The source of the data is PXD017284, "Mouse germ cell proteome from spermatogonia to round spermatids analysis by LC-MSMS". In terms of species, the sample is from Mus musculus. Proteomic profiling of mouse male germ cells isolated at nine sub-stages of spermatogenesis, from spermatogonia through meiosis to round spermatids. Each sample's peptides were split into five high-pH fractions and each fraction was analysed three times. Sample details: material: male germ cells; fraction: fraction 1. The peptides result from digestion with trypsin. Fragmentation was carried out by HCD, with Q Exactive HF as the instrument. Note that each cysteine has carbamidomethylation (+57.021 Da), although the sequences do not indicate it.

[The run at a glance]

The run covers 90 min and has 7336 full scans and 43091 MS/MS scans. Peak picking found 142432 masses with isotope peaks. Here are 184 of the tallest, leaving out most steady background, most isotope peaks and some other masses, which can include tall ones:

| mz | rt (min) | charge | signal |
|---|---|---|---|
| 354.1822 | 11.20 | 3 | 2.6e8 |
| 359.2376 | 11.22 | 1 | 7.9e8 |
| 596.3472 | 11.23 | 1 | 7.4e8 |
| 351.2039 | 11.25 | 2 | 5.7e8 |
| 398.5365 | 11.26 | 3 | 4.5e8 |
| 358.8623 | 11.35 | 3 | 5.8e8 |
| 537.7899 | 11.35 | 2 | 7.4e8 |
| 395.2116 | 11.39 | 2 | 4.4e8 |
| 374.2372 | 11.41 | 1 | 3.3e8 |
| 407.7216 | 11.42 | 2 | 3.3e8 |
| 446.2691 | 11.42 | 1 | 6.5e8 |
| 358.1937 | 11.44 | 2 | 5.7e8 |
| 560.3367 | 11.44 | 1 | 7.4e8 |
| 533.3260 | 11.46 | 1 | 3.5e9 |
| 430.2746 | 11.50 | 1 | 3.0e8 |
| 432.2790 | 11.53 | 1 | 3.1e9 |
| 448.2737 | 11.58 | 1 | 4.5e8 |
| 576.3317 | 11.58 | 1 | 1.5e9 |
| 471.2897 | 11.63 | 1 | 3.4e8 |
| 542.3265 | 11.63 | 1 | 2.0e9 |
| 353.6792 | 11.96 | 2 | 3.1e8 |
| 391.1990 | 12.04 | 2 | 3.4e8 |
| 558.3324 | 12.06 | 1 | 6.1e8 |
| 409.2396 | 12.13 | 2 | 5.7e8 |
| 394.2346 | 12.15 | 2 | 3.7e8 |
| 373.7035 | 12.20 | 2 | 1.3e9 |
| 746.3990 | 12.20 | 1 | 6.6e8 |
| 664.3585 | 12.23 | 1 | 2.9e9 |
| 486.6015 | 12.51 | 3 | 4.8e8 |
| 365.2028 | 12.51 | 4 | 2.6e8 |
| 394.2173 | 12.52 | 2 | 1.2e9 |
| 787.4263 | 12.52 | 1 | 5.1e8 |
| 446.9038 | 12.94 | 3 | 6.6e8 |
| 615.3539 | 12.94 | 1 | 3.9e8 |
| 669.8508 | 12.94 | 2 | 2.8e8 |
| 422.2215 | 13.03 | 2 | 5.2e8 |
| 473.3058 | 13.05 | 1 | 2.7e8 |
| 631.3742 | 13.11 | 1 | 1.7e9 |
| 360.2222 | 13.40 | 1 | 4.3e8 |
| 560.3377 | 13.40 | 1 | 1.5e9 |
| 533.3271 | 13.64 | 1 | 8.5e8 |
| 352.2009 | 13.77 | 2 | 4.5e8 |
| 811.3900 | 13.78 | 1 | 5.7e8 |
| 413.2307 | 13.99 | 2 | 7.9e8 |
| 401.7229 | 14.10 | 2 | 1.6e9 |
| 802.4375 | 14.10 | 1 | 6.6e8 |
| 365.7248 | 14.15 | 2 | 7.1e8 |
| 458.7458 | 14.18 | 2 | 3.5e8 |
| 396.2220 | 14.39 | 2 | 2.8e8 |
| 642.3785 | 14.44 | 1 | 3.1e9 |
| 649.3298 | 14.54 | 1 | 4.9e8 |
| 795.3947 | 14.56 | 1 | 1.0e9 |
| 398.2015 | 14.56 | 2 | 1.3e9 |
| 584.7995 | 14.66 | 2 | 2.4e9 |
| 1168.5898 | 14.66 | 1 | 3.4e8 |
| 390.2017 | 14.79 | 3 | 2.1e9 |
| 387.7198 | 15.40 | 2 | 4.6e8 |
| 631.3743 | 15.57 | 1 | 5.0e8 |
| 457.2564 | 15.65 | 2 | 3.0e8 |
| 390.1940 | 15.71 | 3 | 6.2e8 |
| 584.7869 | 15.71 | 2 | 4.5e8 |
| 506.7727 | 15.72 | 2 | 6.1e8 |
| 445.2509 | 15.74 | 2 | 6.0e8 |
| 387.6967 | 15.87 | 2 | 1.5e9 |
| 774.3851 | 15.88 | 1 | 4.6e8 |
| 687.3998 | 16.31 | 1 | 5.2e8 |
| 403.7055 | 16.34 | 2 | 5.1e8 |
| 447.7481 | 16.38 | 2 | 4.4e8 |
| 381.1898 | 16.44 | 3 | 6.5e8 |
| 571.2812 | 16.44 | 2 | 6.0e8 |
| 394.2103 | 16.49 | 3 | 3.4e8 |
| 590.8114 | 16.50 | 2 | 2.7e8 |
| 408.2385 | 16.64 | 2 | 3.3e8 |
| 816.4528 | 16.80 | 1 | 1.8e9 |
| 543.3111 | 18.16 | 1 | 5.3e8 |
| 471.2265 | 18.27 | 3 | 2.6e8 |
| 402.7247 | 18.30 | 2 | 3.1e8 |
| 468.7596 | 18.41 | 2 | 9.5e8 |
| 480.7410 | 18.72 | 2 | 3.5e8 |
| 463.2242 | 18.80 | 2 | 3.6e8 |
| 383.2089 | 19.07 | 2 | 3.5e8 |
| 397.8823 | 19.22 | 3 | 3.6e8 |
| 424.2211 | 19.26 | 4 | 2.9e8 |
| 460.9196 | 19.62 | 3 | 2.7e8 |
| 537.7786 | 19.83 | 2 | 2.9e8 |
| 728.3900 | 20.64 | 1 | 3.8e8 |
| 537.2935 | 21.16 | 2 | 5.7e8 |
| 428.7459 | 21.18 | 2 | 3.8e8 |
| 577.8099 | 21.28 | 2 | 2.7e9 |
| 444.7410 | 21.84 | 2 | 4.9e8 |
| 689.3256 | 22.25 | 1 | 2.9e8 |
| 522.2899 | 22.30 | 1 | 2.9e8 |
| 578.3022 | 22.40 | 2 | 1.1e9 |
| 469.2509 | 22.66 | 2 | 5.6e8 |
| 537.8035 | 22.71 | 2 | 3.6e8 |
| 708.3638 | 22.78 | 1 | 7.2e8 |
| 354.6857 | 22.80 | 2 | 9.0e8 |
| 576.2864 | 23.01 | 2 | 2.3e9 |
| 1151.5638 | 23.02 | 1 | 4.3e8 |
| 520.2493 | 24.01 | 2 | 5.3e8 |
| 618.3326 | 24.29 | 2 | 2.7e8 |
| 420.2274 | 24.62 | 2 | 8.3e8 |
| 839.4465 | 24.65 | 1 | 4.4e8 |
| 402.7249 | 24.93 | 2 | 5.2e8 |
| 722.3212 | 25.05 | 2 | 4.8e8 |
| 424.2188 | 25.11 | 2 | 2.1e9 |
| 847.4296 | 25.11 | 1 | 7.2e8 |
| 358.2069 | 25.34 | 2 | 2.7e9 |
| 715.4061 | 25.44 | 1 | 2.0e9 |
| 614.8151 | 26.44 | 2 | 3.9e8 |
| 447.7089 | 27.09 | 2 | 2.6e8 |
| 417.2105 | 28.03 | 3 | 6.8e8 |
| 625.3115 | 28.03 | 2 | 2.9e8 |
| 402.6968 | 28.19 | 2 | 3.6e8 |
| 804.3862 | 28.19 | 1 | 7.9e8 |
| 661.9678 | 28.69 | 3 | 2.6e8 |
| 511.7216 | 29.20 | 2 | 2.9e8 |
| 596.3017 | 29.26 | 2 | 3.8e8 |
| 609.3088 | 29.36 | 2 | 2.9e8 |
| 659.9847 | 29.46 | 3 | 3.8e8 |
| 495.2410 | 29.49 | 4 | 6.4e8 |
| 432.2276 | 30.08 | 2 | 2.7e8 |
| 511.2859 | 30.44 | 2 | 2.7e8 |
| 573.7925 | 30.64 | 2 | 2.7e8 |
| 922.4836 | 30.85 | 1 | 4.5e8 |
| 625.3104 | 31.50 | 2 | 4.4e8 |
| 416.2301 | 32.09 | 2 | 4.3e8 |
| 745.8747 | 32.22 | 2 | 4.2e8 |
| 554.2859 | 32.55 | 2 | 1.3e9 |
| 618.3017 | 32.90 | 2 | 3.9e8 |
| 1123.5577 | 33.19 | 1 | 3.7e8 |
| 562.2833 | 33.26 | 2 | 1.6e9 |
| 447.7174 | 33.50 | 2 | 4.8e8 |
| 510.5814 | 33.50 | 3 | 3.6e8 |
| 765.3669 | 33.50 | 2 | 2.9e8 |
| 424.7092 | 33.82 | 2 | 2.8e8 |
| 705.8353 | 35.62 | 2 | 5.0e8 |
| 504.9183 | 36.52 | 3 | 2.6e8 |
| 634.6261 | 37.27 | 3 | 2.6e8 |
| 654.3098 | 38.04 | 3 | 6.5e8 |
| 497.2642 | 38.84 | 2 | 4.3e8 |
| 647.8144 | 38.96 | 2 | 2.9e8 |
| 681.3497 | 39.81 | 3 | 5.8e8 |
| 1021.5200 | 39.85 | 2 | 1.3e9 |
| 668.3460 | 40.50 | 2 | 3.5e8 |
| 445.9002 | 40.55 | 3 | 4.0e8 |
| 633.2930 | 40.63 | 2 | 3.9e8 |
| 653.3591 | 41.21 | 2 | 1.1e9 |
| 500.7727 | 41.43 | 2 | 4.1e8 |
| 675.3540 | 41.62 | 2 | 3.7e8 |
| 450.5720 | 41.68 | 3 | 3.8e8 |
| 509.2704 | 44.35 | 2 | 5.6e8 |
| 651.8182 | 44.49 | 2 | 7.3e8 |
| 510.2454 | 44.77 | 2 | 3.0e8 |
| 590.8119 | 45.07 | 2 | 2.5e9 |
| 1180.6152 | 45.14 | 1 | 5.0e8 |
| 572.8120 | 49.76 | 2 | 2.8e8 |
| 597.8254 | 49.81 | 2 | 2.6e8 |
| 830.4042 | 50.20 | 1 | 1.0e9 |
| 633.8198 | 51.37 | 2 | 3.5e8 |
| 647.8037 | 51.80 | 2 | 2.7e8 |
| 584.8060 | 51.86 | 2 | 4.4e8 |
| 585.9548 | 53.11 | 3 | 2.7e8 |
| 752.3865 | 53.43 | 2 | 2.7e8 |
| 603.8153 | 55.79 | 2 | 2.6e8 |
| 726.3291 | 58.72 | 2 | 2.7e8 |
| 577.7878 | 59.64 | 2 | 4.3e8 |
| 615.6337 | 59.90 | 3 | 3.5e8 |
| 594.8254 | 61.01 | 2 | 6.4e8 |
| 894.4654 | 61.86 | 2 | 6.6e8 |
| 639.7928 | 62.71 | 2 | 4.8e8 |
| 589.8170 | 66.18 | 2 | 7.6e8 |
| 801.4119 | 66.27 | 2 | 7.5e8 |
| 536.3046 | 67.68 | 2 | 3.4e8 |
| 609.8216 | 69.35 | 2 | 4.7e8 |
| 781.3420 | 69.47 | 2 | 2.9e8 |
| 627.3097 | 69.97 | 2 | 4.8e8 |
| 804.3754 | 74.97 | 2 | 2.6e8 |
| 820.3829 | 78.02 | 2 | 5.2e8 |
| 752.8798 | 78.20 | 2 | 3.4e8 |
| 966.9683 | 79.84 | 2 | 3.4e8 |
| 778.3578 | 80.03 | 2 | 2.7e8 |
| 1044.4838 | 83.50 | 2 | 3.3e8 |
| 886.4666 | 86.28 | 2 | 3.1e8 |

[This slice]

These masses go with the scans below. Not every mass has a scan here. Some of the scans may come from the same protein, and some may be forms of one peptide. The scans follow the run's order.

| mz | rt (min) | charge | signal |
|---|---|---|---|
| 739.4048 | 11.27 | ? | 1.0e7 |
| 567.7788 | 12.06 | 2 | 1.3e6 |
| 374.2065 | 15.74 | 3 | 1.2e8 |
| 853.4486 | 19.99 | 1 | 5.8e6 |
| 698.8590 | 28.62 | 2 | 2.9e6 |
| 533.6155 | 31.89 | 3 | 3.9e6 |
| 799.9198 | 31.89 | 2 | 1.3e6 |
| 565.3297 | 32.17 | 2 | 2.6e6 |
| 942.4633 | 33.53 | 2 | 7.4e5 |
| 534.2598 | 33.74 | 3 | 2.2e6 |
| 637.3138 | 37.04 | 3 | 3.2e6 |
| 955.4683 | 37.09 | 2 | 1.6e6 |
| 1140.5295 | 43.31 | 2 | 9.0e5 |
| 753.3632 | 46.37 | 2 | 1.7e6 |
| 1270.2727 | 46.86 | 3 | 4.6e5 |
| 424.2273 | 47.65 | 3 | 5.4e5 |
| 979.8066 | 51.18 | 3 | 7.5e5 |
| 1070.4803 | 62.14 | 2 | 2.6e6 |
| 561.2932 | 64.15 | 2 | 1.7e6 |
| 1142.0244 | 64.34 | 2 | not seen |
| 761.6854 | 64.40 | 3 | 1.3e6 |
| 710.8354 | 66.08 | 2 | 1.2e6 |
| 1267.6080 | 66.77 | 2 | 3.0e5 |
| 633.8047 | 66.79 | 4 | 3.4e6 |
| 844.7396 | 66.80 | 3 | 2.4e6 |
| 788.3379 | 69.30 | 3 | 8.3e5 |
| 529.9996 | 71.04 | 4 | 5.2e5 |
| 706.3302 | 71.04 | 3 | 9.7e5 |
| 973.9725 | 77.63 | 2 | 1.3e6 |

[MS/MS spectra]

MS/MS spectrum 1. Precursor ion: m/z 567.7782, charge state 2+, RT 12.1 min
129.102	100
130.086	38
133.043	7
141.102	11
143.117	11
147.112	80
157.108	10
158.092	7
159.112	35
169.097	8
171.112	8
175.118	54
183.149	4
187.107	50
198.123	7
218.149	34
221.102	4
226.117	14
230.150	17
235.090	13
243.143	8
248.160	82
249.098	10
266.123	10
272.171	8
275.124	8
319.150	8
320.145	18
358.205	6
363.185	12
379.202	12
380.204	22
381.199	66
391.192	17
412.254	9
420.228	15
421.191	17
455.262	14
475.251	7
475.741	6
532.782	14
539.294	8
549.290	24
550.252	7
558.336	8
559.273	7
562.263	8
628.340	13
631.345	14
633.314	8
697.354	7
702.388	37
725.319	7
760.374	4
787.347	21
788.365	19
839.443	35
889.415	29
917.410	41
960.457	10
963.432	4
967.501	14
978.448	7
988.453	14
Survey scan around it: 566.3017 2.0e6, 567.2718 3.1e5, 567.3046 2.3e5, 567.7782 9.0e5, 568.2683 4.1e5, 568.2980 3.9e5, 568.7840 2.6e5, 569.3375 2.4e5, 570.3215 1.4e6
Top hit: RPLSSSCEAK
Estimated confidence: almost certain, 99%
Source protein: Phosphatase and actin regulator 4 (Phactr4, Q501J7)
Ion assignments:
  147.112 y1
  218.149 y2
  978.448 y9
  628.340 b6
  788.365 b7
  917.410 b8
  988.453 b9
  129.102 y1-H2O
  130.086 y1-NH3
  760.374 a7
  889.415 a8
  960.457 a9
  559.273 parent-NH3²⁺
  133.043 imm C(cam)

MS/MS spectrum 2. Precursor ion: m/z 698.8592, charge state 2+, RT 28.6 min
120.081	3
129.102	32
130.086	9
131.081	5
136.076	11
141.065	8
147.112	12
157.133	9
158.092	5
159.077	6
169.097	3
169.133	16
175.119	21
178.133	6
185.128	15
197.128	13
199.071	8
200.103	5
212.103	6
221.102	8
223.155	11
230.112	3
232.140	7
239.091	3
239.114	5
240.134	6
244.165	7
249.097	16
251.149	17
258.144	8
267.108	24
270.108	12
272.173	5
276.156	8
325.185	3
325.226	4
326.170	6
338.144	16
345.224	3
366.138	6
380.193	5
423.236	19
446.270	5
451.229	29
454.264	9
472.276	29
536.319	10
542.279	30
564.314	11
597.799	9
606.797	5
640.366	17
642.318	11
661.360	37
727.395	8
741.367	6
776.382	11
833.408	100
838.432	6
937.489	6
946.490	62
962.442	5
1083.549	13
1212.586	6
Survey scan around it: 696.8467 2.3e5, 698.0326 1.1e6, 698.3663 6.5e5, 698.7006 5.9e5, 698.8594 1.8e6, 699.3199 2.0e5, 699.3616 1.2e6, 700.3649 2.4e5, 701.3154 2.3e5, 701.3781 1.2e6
Top hit: IAEHLGDSQTLGR
Estimated confidence: almost certain, 99%
Source protein: 1-phosphatidylinositol 3-phosphate 5-kinase (Pikfyve, Q9Z1T6)
Ion assignments:
  175.119 y1
  232.140 y2
  345.224 y3
  446.270 y4
  661.360 y6
  776.382 y7
  833.408 y8
  946.490 y9
  1083.549 y10
  542.279 y10²⁺
  1212.586 y11
  606.797 y11²⁺
  642.318 y12²⁺
  185.128 b2
  451.229 b4
  564.314 b5
  158.092 y1-NH3
  597.799 y11-H2O²⁺
  157.133 a2
  423.236 a4
  536.319 a5
  212.103 internal QT-H2O
  223.155 internal HL-CO
  230.112 internal QT
  239.114 internal EH-CO
  249.097 internal EH-H2O
  251.149 internal HL
  267.108 internal EH
  338.144 internal AEH
  380.193 internal EHL
Likely also present: ASEPVKEPVQTAQSPAPVEK, 3+, precursor 698.03. Ions: y1 147.112, b2 159.077, y2 276.156, y4 472.276, y6 640.366, y7 727.395, b8 838.432, b9 937.489

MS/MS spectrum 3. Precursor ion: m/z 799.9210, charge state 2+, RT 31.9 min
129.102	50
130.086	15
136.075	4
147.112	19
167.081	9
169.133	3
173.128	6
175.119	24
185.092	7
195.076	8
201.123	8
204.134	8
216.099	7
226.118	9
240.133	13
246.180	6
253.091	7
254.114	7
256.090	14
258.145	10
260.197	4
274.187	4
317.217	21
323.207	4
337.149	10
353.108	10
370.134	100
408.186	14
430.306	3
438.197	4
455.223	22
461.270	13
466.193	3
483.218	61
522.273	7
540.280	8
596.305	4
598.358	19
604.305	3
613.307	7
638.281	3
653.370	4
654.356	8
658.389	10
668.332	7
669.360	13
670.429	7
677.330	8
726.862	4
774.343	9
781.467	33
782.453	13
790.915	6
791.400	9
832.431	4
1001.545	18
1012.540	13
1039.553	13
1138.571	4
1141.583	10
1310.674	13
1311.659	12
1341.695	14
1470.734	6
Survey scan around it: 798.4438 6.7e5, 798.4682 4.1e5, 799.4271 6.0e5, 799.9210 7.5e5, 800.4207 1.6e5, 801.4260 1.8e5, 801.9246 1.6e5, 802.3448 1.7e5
Top hit: KESLETEIAHSQVK
Estimated confidence: almost certain, 99%
Source protein: Intraflagellar transport protein 74 homolog (Ift74, Q8BKE9)
Ion assignments:
  147.112 y1
  246.180 y2
  461.270 y4
  669.360 y6
  782.453 y7
  1012.540 y9
  1141.583 y10
  1341.695 y12
  1470.734 y13
  258.145 b2
  1138.571 b10
  613.307 b11²⁺
  677.330 b12²⁺
  726.862 b13²⁺
  129.102 y1-H2O
  130.086 y1-NH3
  240.133 b2-H2O
  604.305 b11-H2O²⁺
  668.332 b12-H2O²⁺
  790.915 parent-H2O²⁺
  791.400 parent-NH3²⁺

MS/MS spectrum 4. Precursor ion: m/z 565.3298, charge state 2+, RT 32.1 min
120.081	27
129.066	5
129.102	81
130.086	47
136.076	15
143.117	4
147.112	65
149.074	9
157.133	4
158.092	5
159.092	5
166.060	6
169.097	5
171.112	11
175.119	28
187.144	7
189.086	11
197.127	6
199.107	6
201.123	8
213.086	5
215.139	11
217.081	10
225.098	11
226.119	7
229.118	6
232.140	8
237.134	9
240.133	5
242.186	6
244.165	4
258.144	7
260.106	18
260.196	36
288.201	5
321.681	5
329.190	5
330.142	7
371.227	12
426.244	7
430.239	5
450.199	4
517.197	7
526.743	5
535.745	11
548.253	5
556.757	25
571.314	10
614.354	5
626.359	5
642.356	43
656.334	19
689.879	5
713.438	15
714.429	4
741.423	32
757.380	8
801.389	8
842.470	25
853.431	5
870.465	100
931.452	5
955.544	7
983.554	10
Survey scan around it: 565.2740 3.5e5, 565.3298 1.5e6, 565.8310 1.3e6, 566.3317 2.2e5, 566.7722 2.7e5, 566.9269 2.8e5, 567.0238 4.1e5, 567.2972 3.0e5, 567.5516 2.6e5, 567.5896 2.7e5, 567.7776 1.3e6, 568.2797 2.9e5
Top hit: RAETLAVEIK
Estimated confidence: almost certain, 99%
Source protein: Intraflagellar transport protein 74 homolog (Ift74, Q8BKE9)
Ion assignments:
  147.112 y1
  260.196 y2
  571.314 b5
  642.356 b6
  321.681 b6²⁺
  741.423 b7
  870.465 b8
  983.554 b9
  129.102 y1-H2O
  130.086 y1-NH3
  242.186 y2-H2O
  371.227 y3-H2O
  955.544 y9-H2O
  853.431 b8-NH3
  329.190 a3
  842.470 a8
  143.117 internal AV-CO
  171.112 internal AV
  187.144 internal TL-CO
  197.127 internal TL-H2O
  201.123 internal VE-CO
  215.139 internal TL
  229.118 internal VE

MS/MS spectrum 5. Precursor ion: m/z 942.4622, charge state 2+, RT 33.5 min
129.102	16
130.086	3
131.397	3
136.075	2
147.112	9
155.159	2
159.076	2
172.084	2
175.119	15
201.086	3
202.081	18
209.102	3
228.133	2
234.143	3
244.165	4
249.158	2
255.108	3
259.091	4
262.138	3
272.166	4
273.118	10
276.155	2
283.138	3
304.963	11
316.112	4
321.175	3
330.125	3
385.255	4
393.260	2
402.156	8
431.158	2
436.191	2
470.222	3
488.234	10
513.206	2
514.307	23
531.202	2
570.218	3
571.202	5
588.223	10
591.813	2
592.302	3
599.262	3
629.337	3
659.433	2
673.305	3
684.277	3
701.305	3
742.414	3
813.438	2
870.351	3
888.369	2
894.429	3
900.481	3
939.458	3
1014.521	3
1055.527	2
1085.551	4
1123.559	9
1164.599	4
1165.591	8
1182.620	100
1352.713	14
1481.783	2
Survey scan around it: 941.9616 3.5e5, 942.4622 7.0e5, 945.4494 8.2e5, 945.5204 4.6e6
Top hit: NSAEEGLPANSALDNRPK with an M+1 precursor
Estimated confidence: almost certain, 99%
Source protein: 1-phosphatidylinositol 3-phosphate 5-kinase (Pikfyve, Q9Z1T6)
Ion assignments:
  147.112 y1
  244.165 y2
  514.307 y4
  629.337 y5
  742.414 y6
  813.438 y7
  900.481 y8
  1014.521 y9
  1085.551 y10
  1182.620 y11
  591.813 y11²⁺
  1352.713 y13
  1481.783 y14
  202.081 b2
  273.118 b3
  402.156 b4
  531.202 b5
  588.223 b6
  701.305 b7
  129.102 y1-H2O
  130.086 y1-NH3
  1164.599 y11-H2O
  1165.591 y11-NH3
  255.108 b3-H2O
  570.218 b6-H2O
  571.202 b6-NH3
  684.277 b7-NH3
  159.076 internal SA
  201.086 internal AE
  259.091 internal EE
  283.138 internal PAN
  316.112 internal EEG
  330.125 internal AEE

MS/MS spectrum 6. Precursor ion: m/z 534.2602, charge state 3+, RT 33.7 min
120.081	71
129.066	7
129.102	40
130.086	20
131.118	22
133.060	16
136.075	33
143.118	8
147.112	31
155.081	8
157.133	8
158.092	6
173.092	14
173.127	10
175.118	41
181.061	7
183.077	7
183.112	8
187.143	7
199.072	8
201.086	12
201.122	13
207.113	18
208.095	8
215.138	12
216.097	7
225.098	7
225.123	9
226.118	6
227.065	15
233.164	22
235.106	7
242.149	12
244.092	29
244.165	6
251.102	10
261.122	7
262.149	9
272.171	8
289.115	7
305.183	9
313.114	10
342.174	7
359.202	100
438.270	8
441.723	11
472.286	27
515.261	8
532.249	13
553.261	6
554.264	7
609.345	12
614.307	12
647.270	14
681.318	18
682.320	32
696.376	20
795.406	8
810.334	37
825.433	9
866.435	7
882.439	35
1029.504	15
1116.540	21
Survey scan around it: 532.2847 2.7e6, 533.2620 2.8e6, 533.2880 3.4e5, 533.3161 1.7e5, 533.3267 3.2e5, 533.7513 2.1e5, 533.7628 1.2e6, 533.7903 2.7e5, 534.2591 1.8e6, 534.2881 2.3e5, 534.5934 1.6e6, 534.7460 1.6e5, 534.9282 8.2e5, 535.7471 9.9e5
Top hit: IQDQSFGESHIPSR
Estimated confidence: almost certain, 99%
Source protein: Phosphatase and actin regulator 4 (Phactr4, Q501J7)
Ion assignments:
  175.118 y1
  262.149 y2
  359.202 y3
  472.286 y4
  609.345 y5
  696.376 y6
  882.439 y8
  441.723 y8²⁺
  1029.504 y9
  515.261 y9²⁺
  1116.540 y10
  242.149 b2
  158.092 y1-NH3
  342.174 y3-NH3
  225.123 b2-NH3
  207.113 internal SF-CO
  216.097 internal QS
  225.098 internal SH
  235.106 internal SF
  244.092 internal QD
  120.081 imm F

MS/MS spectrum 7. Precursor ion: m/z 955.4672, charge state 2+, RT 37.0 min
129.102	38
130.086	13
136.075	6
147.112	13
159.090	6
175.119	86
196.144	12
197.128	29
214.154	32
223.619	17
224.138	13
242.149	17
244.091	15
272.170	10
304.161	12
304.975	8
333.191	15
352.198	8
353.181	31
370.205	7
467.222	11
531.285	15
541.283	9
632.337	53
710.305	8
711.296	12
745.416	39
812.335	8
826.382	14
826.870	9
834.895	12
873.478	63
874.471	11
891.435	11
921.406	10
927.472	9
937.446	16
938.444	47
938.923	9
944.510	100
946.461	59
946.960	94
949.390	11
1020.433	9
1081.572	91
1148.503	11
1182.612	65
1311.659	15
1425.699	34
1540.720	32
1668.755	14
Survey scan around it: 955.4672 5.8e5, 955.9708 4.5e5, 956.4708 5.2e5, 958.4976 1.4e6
Top hit: QLQDNETHAQLTNLER
Estimated confidence: almost certain, 99%
Source protein: Intraflagellar transport protein 74 homolog (Ift74, Q8BKE9)
Ion assignments:
  175.119 y1
  304.161 y2
  531.285 y4
  632.337 y5
  745.416 y6
  873.478 y7
  944.510 y8
  1081.572 y9
  541.283 y9²⁺
  1182.612 y10
  1311.659 y11
  1425.699 y12
  1540.720 y13
  834.895 y14²⁺
  891.435 y15²⁺
  242.149 b2
  370.205 b3
  927.472 y8-NH3
  826.382 y14-NH3²⁺
  224.138 b2-H2O
  352.198 b3-H2O
  353.181 b3-NH3
  467.222 b4-H2O
  710.305 b6-H2O
  711.296 b6-NH3
  812.335 b7-NH3
  949.390 b8-NH3
  1020.433 b9-NH3
  1148.503 b10-NH3
  214.154 a2
  946.461 parent-H2O²⁺
  946.960 parent-NH3²⁺
  244.091 internal QD

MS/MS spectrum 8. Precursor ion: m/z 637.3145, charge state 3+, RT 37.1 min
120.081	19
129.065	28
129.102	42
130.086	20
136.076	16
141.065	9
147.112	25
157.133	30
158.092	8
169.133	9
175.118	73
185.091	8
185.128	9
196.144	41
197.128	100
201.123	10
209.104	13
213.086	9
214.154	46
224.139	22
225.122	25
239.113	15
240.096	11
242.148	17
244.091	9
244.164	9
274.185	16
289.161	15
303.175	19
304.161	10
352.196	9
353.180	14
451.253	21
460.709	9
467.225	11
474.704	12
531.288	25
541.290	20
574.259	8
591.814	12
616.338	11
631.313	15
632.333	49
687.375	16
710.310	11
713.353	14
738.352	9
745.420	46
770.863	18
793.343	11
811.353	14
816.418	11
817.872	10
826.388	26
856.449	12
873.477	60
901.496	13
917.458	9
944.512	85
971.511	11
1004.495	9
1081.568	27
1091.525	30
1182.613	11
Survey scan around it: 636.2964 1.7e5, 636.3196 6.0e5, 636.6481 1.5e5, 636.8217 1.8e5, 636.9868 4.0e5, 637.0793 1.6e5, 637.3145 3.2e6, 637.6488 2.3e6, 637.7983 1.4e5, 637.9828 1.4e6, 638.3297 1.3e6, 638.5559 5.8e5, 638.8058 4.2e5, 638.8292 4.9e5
The same neutral mass as scan 7, at another charge and at about the same time. The peaks in common include scan 7's y4, y5, y6, y7, y8, y9, y9²⁺ and y10.
Top hit: QLQDNETHAQLTNLER
Estimated confidence: almost certain, 99%
Source protein: Intraflagellar transport protein 74 homolog (Ift74, Q8BKE9)
Ion assignments:
  175.118 y1
  304.161 y2
  531.288 y4
  632.333 y5
  745.420 y6
  873.477 y7
  944.512 y8
  1081.568 y9
  541.290 y9²⁺
  1182.613 y10
  591.814 y10²⁺
  713.353 y12²⁺
  770.863 y13²⁺
  242.148 b2
  158.092 y1-NH3
  856.449 y7-NH3
  826.388 y14-NH3²⁺
  224.139 b2-H2O
  225.122 b2-NH3
  352.196 b3-H2O
  353.180 b3-NH3
  467.225 b4-H2O
  710.310 b6-H2O
  811.353 b7-H2O
  474.704 b8-H2O²⁺
  574.259 b10-H2O²⁺
  738.352 b13-H2O²⁺
  214.154 a2
  631.313 parent-H2O³⁺
  209.104 internal HA
  239.113 internal TH
  244.091 internal QD

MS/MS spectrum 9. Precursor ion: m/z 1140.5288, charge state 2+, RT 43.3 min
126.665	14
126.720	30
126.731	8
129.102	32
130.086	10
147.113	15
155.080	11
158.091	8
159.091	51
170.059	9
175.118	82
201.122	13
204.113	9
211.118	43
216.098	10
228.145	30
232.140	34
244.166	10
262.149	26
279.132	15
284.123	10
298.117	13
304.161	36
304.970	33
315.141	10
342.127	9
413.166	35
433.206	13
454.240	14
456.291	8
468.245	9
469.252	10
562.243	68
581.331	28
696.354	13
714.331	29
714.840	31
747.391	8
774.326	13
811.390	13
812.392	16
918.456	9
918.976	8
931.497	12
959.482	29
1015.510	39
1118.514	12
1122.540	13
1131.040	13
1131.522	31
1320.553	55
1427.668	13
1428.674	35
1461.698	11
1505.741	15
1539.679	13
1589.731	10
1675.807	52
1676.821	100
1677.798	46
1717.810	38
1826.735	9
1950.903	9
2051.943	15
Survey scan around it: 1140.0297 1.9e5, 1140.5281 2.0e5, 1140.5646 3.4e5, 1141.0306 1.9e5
Top hit: ARPETYQIPASYQPDEEER with an M+1 precursor
Estimated confidence: highly likely, 90%
Source protein: RanBP-type and C3HC4-type zinc finger-containing protein 1 (Rbck1, Q9WUB0)
Ion assignments:
  175.118 y1
  304.161 y2
  433.206 y3
  562.243 y4
  774.326 y6
  1320.553 y11
  2051.943 y17
  228.145 b2
  454.240 b4
  959.482 b8
  1505.741 b13
  1717.810 b15
  158.091 y1-NH3
  211.118 b2-NH3
  931.497 a8
  1131.040 parent-H2O²⁺
  1131.522 parent-NH3²⁺
  342.127 internal PDE

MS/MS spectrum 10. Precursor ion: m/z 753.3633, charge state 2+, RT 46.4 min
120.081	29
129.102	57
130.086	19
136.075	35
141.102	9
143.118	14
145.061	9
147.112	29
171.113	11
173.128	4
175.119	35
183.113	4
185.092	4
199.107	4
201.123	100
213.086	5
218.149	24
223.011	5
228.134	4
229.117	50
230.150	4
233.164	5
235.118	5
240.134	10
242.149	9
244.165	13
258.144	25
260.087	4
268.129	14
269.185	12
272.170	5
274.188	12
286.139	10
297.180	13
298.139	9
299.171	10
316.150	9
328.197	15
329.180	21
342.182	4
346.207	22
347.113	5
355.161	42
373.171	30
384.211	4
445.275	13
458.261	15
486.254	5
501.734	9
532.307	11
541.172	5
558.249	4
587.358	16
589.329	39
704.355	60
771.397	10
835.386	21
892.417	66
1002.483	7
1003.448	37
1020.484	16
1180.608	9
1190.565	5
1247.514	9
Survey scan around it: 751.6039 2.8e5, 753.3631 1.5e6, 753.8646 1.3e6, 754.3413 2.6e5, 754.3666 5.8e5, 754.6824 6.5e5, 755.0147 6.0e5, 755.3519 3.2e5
Top hit: DLSGLQGMN[+0.9840]GSVQAK
Estimated confidence: almost certain, 99%
Source protein: 1-phosphatidylinositol 3-phosphate 5-kinase (Pikfyve, Q9Z1T6)
Ion assignments:
  147.112 y1
  218.149 y2
  346.207 y3
  445.275 y4
  532.307 y5
  589.329 y6
  704.355 y7
  835.386 y8
  892.417 y9
  1020.484 y10
  229.117 b2
  316.150 b3
  373.171 b4
  486.254 b5
  129.102 y1-H2O
  130.086 y1-NH3
  328.197 y3-H2O
  329.180 y3-NH3
  1003.448 y10-NH3
  501.734 y10-H2O²⁺
  298.139 b3-H2O
  355.161 b4-H2O
  201.123 a2
  458.261 a5
  143.118 internal GL-CO
  145.061 internal SG
  171.113 internal GL
  228.134 internal VQ
  240.134 internal LSG-H2O
  242.149 internal LQ
  258.144 internal LSG
  260.087 internal N[+0.9840]GS
  299.171 internal GLQ

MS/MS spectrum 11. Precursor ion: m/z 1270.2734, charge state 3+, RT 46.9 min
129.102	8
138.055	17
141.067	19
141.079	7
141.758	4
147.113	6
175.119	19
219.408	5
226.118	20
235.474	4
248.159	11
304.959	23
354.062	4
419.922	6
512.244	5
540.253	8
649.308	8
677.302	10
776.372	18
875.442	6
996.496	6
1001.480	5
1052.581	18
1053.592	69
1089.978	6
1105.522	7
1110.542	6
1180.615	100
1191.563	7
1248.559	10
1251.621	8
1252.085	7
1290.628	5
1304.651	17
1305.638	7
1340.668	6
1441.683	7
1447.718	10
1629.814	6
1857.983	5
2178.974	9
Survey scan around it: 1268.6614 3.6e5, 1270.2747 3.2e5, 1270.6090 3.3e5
Top hit: SDVTHHVVTSQLPQVPSGAGSRPVGEQEEEEYETK with an M+2 precursor
Estimated confidence: about even, 60%
Source protein: E3 ubiquitin-protein ligase HECTD1 (Hectd1, Q69ZR2), if the peptide is right
Ion assignments:
  147.113 y1
  248.159 y2
  2178.974 y20
  1089.978 y20²⁺
  1252.085 y23²⁺
  677.302 b6
  776.372 b7
  875.442 b8
  1191.563 b11
  1304.651 b12
  129.102 y1-H2O
  649.308 a6

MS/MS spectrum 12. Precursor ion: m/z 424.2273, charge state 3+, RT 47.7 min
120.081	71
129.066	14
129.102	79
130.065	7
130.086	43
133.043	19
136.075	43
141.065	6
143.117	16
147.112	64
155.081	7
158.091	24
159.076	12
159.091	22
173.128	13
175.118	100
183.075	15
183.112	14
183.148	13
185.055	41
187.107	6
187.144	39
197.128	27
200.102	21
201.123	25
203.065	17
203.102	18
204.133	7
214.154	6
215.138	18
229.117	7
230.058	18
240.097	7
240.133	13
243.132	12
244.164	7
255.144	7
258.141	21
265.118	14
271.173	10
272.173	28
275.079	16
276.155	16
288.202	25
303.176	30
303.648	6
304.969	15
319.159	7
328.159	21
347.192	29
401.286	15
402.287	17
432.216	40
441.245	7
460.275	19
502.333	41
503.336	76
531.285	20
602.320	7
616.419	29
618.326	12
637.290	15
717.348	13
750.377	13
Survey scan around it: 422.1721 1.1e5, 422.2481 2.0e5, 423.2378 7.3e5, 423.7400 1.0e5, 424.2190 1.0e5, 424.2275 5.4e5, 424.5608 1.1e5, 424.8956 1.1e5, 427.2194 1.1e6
Top hit: AQQLLDAVEQR
Estimated confidence: almost certain, 99%
Source protein: Uncharacterized protein C1orf122 homolog (B1ARW8)
Ion assignments:
  175.118 y1
  303.176 y2
  432.216 y3
  531.285 y4
  602.320 y5
  717.348 y6
  200.102 b2
  328.159 b3
  441.245 b4
  158.091 y1-NH3
  183.075 b2-NH3

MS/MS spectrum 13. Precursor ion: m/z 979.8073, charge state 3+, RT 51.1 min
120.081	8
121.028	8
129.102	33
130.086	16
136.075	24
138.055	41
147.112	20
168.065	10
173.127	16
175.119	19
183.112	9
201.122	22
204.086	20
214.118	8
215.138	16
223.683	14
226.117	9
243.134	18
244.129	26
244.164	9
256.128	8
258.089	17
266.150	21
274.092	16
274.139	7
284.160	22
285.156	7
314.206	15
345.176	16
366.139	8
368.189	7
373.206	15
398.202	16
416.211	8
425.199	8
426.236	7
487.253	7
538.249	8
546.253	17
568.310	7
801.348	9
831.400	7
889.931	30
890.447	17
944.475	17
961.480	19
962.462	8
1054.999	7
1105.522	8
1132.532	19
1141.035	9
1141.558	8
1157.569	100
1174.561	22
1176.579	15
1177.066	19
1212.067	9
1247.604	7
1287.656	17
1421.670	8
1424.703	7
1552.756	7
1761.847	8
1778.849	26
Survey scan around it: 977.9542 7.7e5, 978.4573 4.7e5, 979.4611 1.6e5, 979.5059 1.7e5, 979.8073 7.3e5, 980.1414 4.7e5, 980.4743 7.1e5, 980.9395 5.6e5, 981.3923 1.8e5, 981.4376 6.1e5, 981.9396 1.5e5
Top hit: VTTAAAAAATSQDPEQHLTELREPASGTN
Estimated confidence: almost certain, 99%
Source protein: COP9 signalosome complex subunit 7a (Cops7a, Q9CZ04)
Ion assignments:
  546.253 y6
  831.400 y8
  944.475 y9
  1174.561 y11
  1287.656 y12
  1424.703 y13
  1552.756 y14
  1778.849 y16
  889.931 y16²⁺
  1054.999 y19²⁺
  1105.522 y20²⁺
  1141.035 y21²⁺
  1176.579 y22²⁺
  1212.067 y23²⁺
  1247.604 y24²⁺
  201.122 b2
  373.206 b4
  1761.847 y16-NH3
  1132.532 y21-NH3²⁺
  183.112 b2-H2O
  284.160 b3-H2O
  426.236 b5-H2O
  568.310 b7-H2O
  1141.558 b13-H2O
  173.127 a2
  214.118 internal AAA
  226.117 internal TAA-H2O
  244.129 internal TAA
  256.128 internal PAS
  274.139 internal TTA
  285.156 internal AAAA
  345.176 internal TTAA

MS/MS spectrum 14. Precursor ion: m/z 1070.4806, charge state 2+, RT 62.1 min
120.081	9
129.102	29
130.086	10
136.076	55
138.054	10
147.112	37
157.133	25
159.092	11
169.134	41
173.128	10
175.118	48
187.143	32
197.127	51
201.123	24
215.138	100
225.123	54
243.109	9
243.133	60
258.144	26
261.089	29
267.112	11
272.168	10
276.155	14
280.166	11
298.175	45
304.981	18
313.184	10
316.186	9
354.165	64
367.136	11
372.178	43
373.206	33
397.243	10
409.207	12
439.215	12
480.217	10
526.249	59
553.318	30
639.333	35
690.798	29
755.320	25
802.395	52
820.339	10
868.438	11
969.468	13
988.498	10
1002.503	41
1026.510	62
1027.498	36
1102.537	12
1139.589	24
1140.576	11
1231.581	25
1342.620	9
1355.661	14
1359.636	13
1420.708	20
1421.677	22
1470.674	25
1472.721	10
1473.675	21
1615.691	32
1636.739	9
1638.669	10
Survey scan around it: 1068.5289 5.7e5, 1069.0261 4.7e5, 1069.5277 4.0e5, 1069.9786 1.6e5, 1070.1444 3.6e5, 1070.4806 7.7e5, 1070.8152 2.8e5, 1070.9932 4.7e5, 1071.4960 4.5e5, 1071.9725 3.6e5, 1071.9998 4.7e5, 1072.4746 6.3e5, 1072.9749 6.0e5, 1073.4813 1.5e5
Top hit: EIEMYNQENSVYLSYEK with an M+1 precursor
Estimated confidence: almost certain, 99%
Source protein: Intraflagellar transport protein 74 homolog (Ift74, Q8BKE9)
Ion assignments:
  147.112 y1
  276.155 y2
  439.215 y3
  526.249 y4
  639.333 y5
  802.395 y6
  988.498 y8
  1102.537 y9
  1231.581 y10
  1359.636 y11
  1473.675 y12
  1636.739 y13
  243.133 b2
  372.178 b3
  129.102 y1-H2O
  130.086 y1-NH3
  258.144 y2-H2O
  1342.620 y11-NH3
  225.123 b2-H2O
  354.165 b3-H2O
  215.138 a2
  173.128 internal LS-CO
  201.123 internal LS
  243.109 internal NQ
  261.089 internal EM
  136.076 imm Y

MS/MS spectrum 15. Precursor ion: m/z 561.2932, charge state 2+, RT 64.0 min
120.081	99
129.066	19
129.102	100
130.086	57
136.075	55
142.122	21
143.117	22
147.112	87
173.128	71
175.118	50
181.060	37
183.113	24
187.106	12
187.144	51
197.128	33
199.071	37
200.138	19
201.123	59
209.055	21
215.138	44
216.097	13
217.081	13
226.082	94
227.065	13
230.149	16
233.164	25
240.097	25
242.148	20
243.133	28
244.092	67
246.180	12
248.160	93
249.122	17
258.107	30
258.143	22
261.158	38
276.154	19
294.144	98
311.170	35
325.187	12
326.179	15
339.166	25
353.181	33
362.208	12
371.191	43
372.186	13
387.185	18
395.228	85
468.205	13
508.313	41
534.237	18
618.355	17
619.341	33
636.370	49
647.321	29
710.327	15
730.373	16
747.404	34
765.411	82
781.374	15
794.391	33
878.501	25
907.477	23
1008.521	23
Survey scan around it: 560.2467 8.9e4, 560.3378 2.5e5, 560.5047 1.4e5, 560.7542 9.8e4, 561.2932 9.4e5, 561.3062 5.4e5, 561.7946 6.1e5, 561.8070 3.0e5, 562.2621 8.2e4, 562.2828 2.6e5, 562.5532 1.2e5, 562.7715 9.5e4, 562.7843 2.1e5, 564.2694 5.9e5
Top hit: ENIEQLFTK
Estimated confidence: almost certain, 99%
Source protein: Leucine-rich repeat protein 1 (Lrr1, D3YY91)
Ion assignments:
  147.112 y1
  248.160 y2
  395.228 y3
  508.313 y4
  636.370 y5
  765.411 y6
  878.501 y7
  244.092 b2
  129.102 y1-H2O
  130.086 y1-NH3
  230.149 y2-H2O
  618.355 y5-H2O
  619.341 y5-NH3
  747.404 y6-H2O
  226.082 b2-H2O
  227.065 b2-NH3
  339.166 b3-H2O
  468.205 b4-H2O
  710.327 b6-NH3
  216.097 a2
  233.164 internal LF-CO
  240.097 internal EQ-H2O
  242.148 internal QL
  243.133 internal IE
  249.122 internal FT
  258.107 internal EQ
  261.158 internal LF
  353.181 internal IEQ-H2O
  362.208 internal LFT
  371.191 internal IEQ
  120.081 imm F
Likely also present: ITLFLEEEK, 2+, precursor 561.31. Ions: b2 215.138, y2 276.154, y4 534.237, y5 647.321, y6 794.391, y7 907.477, y8 1008.521

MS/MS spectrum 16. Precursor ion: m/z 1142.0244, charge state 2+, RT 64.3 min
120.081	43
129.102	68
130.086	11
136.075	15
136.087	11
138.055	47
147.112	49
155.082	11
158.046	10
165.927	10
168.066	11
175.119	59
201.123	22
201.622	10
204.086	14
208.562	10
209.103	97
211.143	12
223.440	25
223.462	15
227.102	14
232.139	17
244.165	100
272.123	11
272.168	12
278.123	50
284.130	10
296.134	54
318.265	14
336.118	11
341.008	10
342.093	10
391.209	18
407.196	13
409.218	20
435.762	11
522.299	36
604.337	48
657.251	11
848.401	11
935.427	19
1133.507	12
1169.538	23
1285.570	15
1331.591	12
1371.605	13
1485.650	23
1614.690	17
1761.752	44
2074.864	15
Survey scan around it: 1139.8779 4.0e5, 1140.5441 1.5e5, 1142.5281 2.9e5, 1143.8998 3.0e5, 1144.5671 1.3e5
Top hit: AHSLLFENSDSFSEDTGTLGR
Estimated confidence: almost certain, 99%
Source protein: Phosphatase and actin regulator 4 (Phactr4, Q501J7)
Ion assignments:
  175.119 y1
  232.139 y2
  604.337 y6
  848.401 y8
  935.427 y9
  1169.538 y11
  1371.605 y13
  1485.650 y14
  1614.690 y15
  1761.752 y16
  209.103 b2
  296.134 b3
  409.218 b4
  522.299 b5
  278.123 b3-H2O
  391.209 b4-H2O
  1331.591 b12-NH3
  1133.507 parent-NH3²⁺
  201.123 internal SL
  120.081 imm F

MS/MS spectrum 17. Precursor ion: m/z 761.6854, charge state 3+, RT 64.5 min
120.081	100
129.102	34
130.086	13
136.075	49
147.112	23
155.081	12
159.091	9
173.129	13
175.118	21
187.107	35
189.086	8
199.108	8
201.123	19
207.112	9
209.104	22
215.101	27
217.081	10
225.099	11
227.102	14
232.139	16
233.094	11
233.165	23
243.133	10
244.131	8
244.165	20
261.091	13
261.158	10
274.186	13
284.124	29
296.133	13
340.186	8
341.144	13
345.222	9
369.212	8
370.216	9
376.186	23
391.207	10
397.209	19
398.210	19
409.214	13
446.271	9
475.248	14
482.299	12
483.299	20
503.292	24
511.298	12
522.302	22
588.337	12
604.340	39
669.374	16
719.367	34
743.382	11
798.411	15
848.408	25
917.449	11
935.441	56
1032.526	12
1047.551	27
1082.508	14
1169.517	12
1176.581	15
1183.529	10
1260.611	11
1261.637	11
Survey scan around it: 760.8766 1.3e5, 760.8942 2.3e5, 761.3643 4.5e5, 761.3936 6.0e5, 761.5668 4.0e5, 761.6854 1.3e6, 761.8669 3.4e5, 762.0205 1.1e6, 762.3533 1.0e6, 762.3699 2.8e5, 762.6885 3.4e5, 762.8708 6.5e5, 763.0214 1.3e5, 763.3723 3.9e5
The same neutral mass as scan 16, at another charge and at about the same time. Shared peaks include that scan's b3, b4, b5, y1, y2, y6, y8 and y9.
Top hit: AHSLLFENSDSFSEDTGTLGR
Estimated confidence: almost certain, 99%
Source protein: Phosphatase and actin regulator 4 (Phactr4, Q501J7)
Ion assignments:
  175.118 y1
  232.139 y2
  345.222 y3
  446.271 y4
  503.292 y5
  604.340 y6
  719.367 y7
  848.408 y8
  935.441 y9
  1082.508 y10
  209.104 b2
  296.133 b3
  409.214 b4
  522.302 b5
  669.374 b6
  798.411 b7
  391.207 b4-H2O
  1183.529 b11-H2O
  173.129 internal SL-CO
  189.086 internal SE-CO
  201.123 internal SL
  217.081 internal SE
  225.099 internal HS
  233.165 internal LF-CO
  261.158 internal LF
  120.081 imm F

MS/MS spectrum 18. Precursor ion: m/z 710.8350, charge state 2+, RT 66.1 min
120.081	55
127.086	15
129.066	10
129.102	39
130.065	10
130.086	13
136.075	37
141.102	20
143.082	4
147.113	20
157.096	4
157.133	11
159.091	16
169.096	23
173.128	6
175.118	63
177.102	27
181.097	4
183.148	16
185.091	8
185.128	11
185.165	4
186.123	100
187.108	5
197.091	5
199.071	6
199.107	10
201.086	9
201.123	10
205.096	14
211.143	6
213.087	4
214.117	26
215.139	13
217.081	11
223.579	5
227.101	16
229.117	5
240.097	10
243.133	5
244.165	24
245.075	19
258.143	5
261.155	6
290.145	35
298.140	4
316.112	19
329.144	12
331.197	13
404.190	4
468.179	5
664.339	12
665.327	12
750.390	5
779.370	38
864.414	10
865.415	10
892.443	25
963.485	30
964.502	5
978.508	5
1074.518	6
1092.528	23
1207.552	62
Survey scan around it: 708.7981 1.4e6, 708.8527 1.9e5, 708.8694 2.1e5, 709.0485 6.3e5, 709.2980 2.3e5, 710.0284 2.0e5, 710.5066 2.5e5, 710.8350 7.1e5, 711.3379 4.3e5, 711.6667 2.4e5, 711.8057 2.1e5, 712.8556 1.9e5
Top hit: NVDEAIN[+0.9840]FINDR
Estimated confidence: highly likely, 85%
Also possible: NVDEAINFIN[+0.9840]DR (less likely, 10%)
Source protein: Aldehyde dehydrogenase family 3 member A2 (Aldh3a2, P47740)
Ion assignments for the leading candidate:
  175.118 y1
  290.145 y2
  404.190 y3
  664.339 y5
  779.370 y6
  892.443 y7
  963.485 y8
  1092.528 y9
  1207.552 y10
  214.117 b2
  329.144 b3
  1074.518 y9-H2O
  197.091 b2-NH3
  186.123 a2
  157.133 internal AI-CO
  185.128 internal AI
  201.086 internal EA
  201.123 internal IN[+0.9840]-CO
  217.081 internal DE-CO
  229.117 internal IN[+0.9840]
  245.075 internal DE
  316.112 internal DEA
  120.081 imm F

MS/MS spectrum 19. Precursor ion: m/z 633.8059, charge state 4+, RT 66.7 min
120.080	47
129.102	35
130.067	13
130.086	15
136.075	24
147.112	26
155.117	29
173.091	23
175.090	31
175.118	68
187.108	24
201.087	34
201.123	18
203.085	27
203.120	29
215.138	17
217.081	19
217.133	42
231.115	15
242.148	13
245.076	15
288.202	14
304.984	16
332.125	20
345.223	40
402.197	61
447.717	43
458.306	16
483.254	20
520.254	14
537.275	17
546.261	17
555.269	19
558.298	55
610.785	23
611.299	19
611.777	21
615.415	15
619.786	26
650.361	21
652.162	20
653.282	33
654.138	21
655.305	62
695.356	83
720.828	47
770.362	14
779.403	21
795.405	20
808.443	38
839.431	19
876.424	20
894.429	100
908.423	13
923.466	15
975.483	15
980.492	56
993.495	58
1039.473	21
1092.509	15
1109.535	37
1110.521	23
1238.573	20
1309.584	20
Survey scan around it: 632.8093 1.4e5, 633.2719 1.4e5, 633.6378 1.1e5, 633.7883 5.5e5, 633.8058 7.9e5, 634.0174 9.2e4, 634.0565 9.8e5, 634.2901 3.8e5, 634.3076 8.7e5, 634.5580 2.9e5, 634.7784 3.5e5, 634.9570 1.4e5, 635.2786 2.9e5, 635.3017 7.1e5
Top hit: LQGHTLEDVVMAEEGDIHRPGSAA
Estimated confidence: almost certain, 99%
Source protein: SAC3 domain-containing protein 1 (Sac3d1, A6H687)
Ion assignments:
  402.197 y5
  558.298 y6
  695.356 y7
  808.443 y8
  923.466 y9
  980.492 y10
  1109.535 y11
  555.269 y11²⁺
  1238.573 y12
  619.786 y12²⁺
  655.305 y13²⁺
  720.828 y14²⁺
  770.362 y15²⁺
  242.148 b2
  537.275 b5
  650.361 b6
  779.403 b7
  894.429 b8
  447.717 b8²⁺
  993.495 b9
  1092.509 y11-NH3
  546.261 y11-H2O²⁺
  610.785 y12-H2O²⁺
  520.254 b5-NH3
  876.424 b8-H2O
  975.483 b9-H2O
  173.091 internal AE-CO
  175.090 internal MA-CO
  201.087 internal AE
  203.085 internal MA
  203.120 internal VM-CO
  215.138 internal TL
  217.081 internal ED-CO
  231.115 internal VM
  245.076 internal ED
  332.125 internal MAE

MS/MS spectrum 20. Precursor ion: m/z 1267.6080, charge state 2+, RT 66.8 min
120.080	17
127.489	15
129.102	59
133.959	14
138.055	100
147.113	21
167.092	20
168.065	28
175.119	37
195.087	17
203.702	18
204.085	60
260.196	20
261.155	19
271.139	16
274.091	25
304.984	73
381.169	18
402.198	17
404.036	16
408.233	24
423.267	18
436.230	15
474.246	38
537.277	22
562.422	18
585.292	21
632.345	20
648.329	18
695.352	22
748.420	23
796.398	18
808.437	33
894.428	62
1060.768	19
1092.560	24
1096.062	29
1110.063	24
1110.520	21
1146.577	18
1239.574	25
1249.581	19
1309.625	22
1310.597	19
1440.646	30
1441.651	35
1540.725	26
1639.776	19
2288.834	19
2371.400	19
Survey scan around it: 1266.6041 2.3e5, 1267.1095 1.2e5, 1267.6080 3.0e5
Top hit: LQGHTLEDVVMAEEGDIHRPGSAA with an M+2 precursor
Estimated confidence: highly likely, 90%
Source protein: SAC3 domain-containing protein 1 (Sac3d1, A6H687)
Ion assignments:
  402.198 y5
  695.352 y7
  808.437 y8
  1309.625 y13
  1440.646 y14
  436.230 b4
  537.277 b5
  894.428 b8
  1092.560 b10
  632.345 b6-H2O
  408.233 a4
  1441.651 y14 iso1

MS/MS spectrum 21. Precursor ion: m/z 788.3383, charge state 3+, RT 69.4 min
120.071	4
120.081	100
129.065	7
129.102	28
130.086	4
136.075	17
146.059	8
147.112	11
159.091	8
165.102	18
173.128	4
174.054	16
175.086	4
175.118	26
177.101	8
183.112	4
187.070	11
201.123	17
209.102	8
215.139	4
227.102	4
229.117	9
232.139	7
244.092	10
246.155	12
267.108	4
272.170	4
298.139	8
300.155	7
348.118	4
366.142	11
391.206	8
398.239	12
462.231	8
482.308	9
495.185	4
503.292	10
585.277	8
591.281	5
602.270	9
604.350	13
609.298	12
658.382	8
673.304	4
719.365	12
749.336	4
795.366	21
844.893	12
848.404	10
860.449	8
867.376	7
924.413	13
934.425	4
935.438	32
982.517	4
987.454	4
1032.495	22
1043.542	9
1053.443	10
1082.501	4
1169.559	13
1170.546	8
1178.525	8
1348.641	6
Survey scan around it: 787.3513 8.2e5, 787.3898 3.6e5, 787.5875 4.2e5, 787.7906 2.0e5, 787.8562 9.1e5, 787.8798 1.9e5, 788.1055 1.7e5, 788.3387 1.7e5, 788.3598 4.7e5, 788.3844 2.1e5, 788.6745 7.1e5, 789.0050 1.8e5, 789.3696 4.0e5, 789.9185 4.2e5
Relative to scan 17, this peptide measures about 79.96 Da heavier. The peaks in common include scan 17's y1, y2, y5, y6, y7, y8, y9 and y10. Shifted by that mass: scan 17's b5 to 602.270, b6 to 749.336.
Top hit: AHS[+79.9663]LLFENSDSFSEDTGTLGR
Estimated confidence: highly likely, 95%
Source protein: Phosphatase and actin regulator 4 (Phactr4, Q501J7)
Ion assignments:
  175.118 y1
  232.139 y2
  503.292 y5
  604.350 y6
  719.365 y7
  848.404 y8
  935.438 y9
  1082.501 y10
  1169.559 y11
  585.277 y11²⁺
  209.102 b2
  602.270 b5
  749.336 b6
  391.206 b4-H3PO4
  120.081 imm F

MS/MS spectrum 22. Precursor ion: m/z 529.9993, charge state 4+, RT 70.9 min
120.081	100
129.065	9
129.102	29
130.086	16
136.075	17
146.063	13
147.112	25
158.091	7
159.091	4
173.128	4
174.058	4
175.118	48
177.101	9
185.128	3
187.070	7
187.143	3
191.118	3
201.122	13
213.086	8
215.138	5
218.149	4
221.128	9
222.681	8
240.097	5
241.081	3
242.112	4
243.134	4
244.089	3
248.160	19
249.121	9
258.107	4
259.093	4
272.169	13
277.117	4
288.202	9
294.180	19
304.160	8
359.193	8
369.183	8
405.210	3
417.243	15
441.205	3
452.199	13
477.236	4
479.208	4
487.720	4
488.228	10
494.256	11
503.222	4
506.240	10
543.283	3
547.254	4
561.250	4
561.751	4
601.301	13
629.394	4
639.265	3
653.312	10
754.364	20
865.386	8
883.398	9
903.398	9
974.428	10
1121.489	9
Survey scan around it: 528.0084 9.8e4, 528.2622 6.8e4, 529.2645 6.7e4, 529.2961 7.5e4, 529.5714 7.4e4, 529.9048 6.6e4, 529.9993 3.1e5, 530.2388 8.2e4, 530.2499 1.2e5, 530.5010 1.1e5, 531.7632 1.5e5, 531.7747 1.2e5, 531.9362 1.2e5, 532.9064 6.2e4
Top hit: KREENMDAFIETFEETK
Estimated confidence: almost certain, 99%
Source protein: Intraflagellar transport protein 74 homolog (Ift74, Q8BKE9)
Ion assignments:
  147.112 y1
  248.160 y2
  506.240 y4
  653.312 y5
  754.364 y6
  883.398 y7
  543.283 b4
  903.398 b7
  452.199 b7²⁺
  974.428 b8
  487.720 b8²⁺
  1121.489 b9
  561.250 b9²⁺
  129.102 y1-H2O
  130.086 y1-NH3
  359.193 y3-H2O
  488.228 y4-H2O
  865.386 y7-H2O
  479.208 b8-NH3²⁺
  187.070 internal DA
  215.138 internal IE-CO
  221.128 internal TF-CO
  241.081 internal EE-H2O
  243.134 internal IE
  244.089 internal EN
  249.121 internal TF
  259.093 internal EE
  277.117 internal FE
  120.081 imm F
  561.751 b9²⁺ iso1

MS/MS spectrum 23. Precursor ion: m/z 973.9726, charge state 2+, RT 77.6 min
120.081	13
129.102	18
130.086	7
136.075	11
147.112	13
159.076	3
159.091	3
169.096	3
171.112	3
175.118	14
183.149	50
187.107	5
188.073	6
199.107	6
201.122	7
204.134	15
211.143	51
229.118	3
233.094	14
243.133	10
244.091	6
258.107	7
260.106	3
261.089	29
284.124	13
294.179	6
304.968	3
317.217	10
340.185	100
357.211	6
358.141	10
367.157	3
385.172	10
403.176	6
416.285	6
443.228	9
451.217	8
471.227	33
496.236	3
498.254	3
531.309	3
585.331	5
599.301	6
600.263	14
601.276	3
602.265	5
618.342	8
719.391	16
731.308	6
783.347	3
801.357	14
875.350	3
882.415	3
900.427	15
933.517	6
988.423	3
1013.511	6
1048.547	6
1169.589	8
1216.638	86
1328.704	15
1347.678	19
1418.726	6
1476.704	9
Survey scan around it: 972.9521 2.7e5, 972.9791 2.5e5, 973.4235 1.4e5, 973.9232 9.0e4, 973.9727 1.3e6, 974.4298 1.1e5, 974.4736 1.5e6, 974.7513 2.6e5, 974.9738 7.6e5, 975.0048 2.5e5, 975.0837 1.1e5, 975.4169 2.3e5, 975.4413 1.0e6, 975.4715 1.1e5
Top hit: MEPLEMPADTITSDVIGK
Estimated confidence: almost certain, 99%
Source protein: Cryptochrome-1 (Cry1, P97784)
Ion assignments:
  147.112 y1
  204.134 y2
  317.217 y3
  416.285 y4
  531.309 y5
  618.342 y6
  719.391 y7
  933.517 y9
  1048.547 y10
  1216.638 y12
  1347.678 y13
  261.089 b2
  358.141 b3
  471.227 b4
  600.263 b5
  731.308 b6
  129.102 y1-H2O
  130.086 y1-NH3
  187.107 y2-NH3
  233.094 a2
  443.228 a4
  284.124 internal PAD
  340.185 internal EPL
  385.172 internal PADT
  498.254 internal PADTI
  599.301 internal PADTIT

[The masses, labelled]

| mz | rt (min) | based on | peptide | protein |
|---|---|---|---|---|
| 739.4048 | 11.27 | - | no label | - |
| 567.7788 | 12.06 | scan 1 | RPLSSSCEAK | Phactr4 |
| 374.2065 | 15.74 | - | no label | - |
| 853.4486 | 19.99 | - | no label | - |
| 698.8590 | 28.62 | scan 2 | IAEHLGDSQTLGR | Pikfyve |
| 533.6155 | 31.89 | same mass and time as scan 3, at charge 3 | KESLETEIAHSQVK | Ift74 |
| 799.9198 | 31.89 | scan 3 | KESLETEIAHSQVK | Ift74 |
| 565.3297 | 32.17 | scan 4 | RAETLAVEIK | Ift74 |
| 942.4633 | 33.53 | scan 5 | NSAEEGLPANSALDNRPK with an M+1 precursor | Pikfyve |
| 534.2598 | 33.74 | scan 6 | IQDQSFGESHIPSR | Phactr4 |
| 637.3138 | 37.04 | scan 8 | QLQDNETHAQLTNLER | Ift74 |
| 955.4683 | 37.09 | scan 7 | QLQDNETHAQLTNLER | Ift74 |
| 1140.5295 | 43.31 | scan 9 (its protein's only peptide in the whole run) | ARPETYQIPASYQPDEEER with an M+1 precursor | Rbck1 (rests on one peptide) |
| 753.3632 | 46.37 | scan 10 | DLSGLQGMN[+0.9840]GSVQAK | Pikfyve |
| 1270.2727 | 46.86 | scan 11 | SDVTHHVVTSQLPQVPSGAGSRPVGEQEEEEYETK with an M+2 precursor (uncertain) | Hectd1, if the peptide is right |
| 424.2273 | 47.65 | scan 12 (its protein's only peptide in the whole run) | AQQLLDAVEQR | Uncharacterized protein C1orf122 homolog (B1ARW8) (rests on one peptide) |
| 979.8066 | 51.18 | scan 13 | VTTAAAAAATSQDPEQHLTELREPASGTN | Cops7a |
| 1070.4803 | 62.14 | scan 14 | EIEMYNQENSVYLSYEK with an M+1 precursor | Ift74 |
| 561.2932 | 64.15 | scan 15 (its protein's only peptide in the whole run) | ENIEQLFTK | Lrr1 (rests on one peptide) |
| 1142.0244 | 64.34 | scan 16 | AHSLLFENSDSFSEDTGTLGR | Phactr4 |
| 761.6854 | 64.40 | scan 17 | AHSLLFENSDSFSEDTGTLGR | Phactr4 |
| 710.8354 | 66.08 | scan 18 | NVDEAIN[+0.9840]FINDR (site uncertain) | Aldh3a2 |
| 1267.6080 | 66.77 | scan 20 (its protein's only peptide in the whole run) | LQGHTLEDVVMAEEGDIHRPGSAA with an M+2 precursor | Sac3d1 (rests on one peptide) |
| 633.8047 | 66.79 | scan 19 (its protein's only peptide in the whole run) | LQGHTLEDVVMAEEGDIHRPGSAA | Sac3d1 (rests on one peptide) |
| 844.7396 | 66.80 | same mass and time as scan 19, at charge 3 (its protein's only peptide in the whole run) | LQGHTLEDVVMAEEGDIHRPGSAA | Sac3d1 (rests on one peptide) |
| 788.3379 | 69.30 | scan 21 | AHS[+79.9663]LLFENSDSFSEDTGTLGR | Phactr4 |
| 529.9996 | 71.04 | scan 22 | KREENMDAFIETFEETK | Ift74 |
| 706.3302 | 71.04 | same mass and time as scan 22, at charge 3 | KREENMDAFIETFEETK | Ift74 |
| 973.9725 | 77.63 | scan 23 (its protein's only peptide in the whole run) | MEPLEMPADTITSDVIGK | Cry1 (rests on one peptide) |

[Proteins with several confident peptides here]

- Scans 1, 6, 16, 17 and 21: 3 peptides of Phosphatase and actin regulator 4 (Phactr4, Q501J7). These scans cover residues 171-180, 391-404 and 434-454 of its 694 residues.
- Scans 2, 5 and 10: 3 peptides of 1-phosphatidylinositol 3-phosphate 5-kinase (Pikfyve, Q9Z1T6). These scans cover residues 1108-1122, 1137-1149 and 1693-1710 of its 2097 residues.
- Scans 3, 4, 7, 8, 14 and 22: 5 peptides of Intraflagellar transport protein 74 homolog (Ift74, Q8BKE9). These scans cover residues 118-144, 258-271, 363-379 and 532-547 of its 600 residues.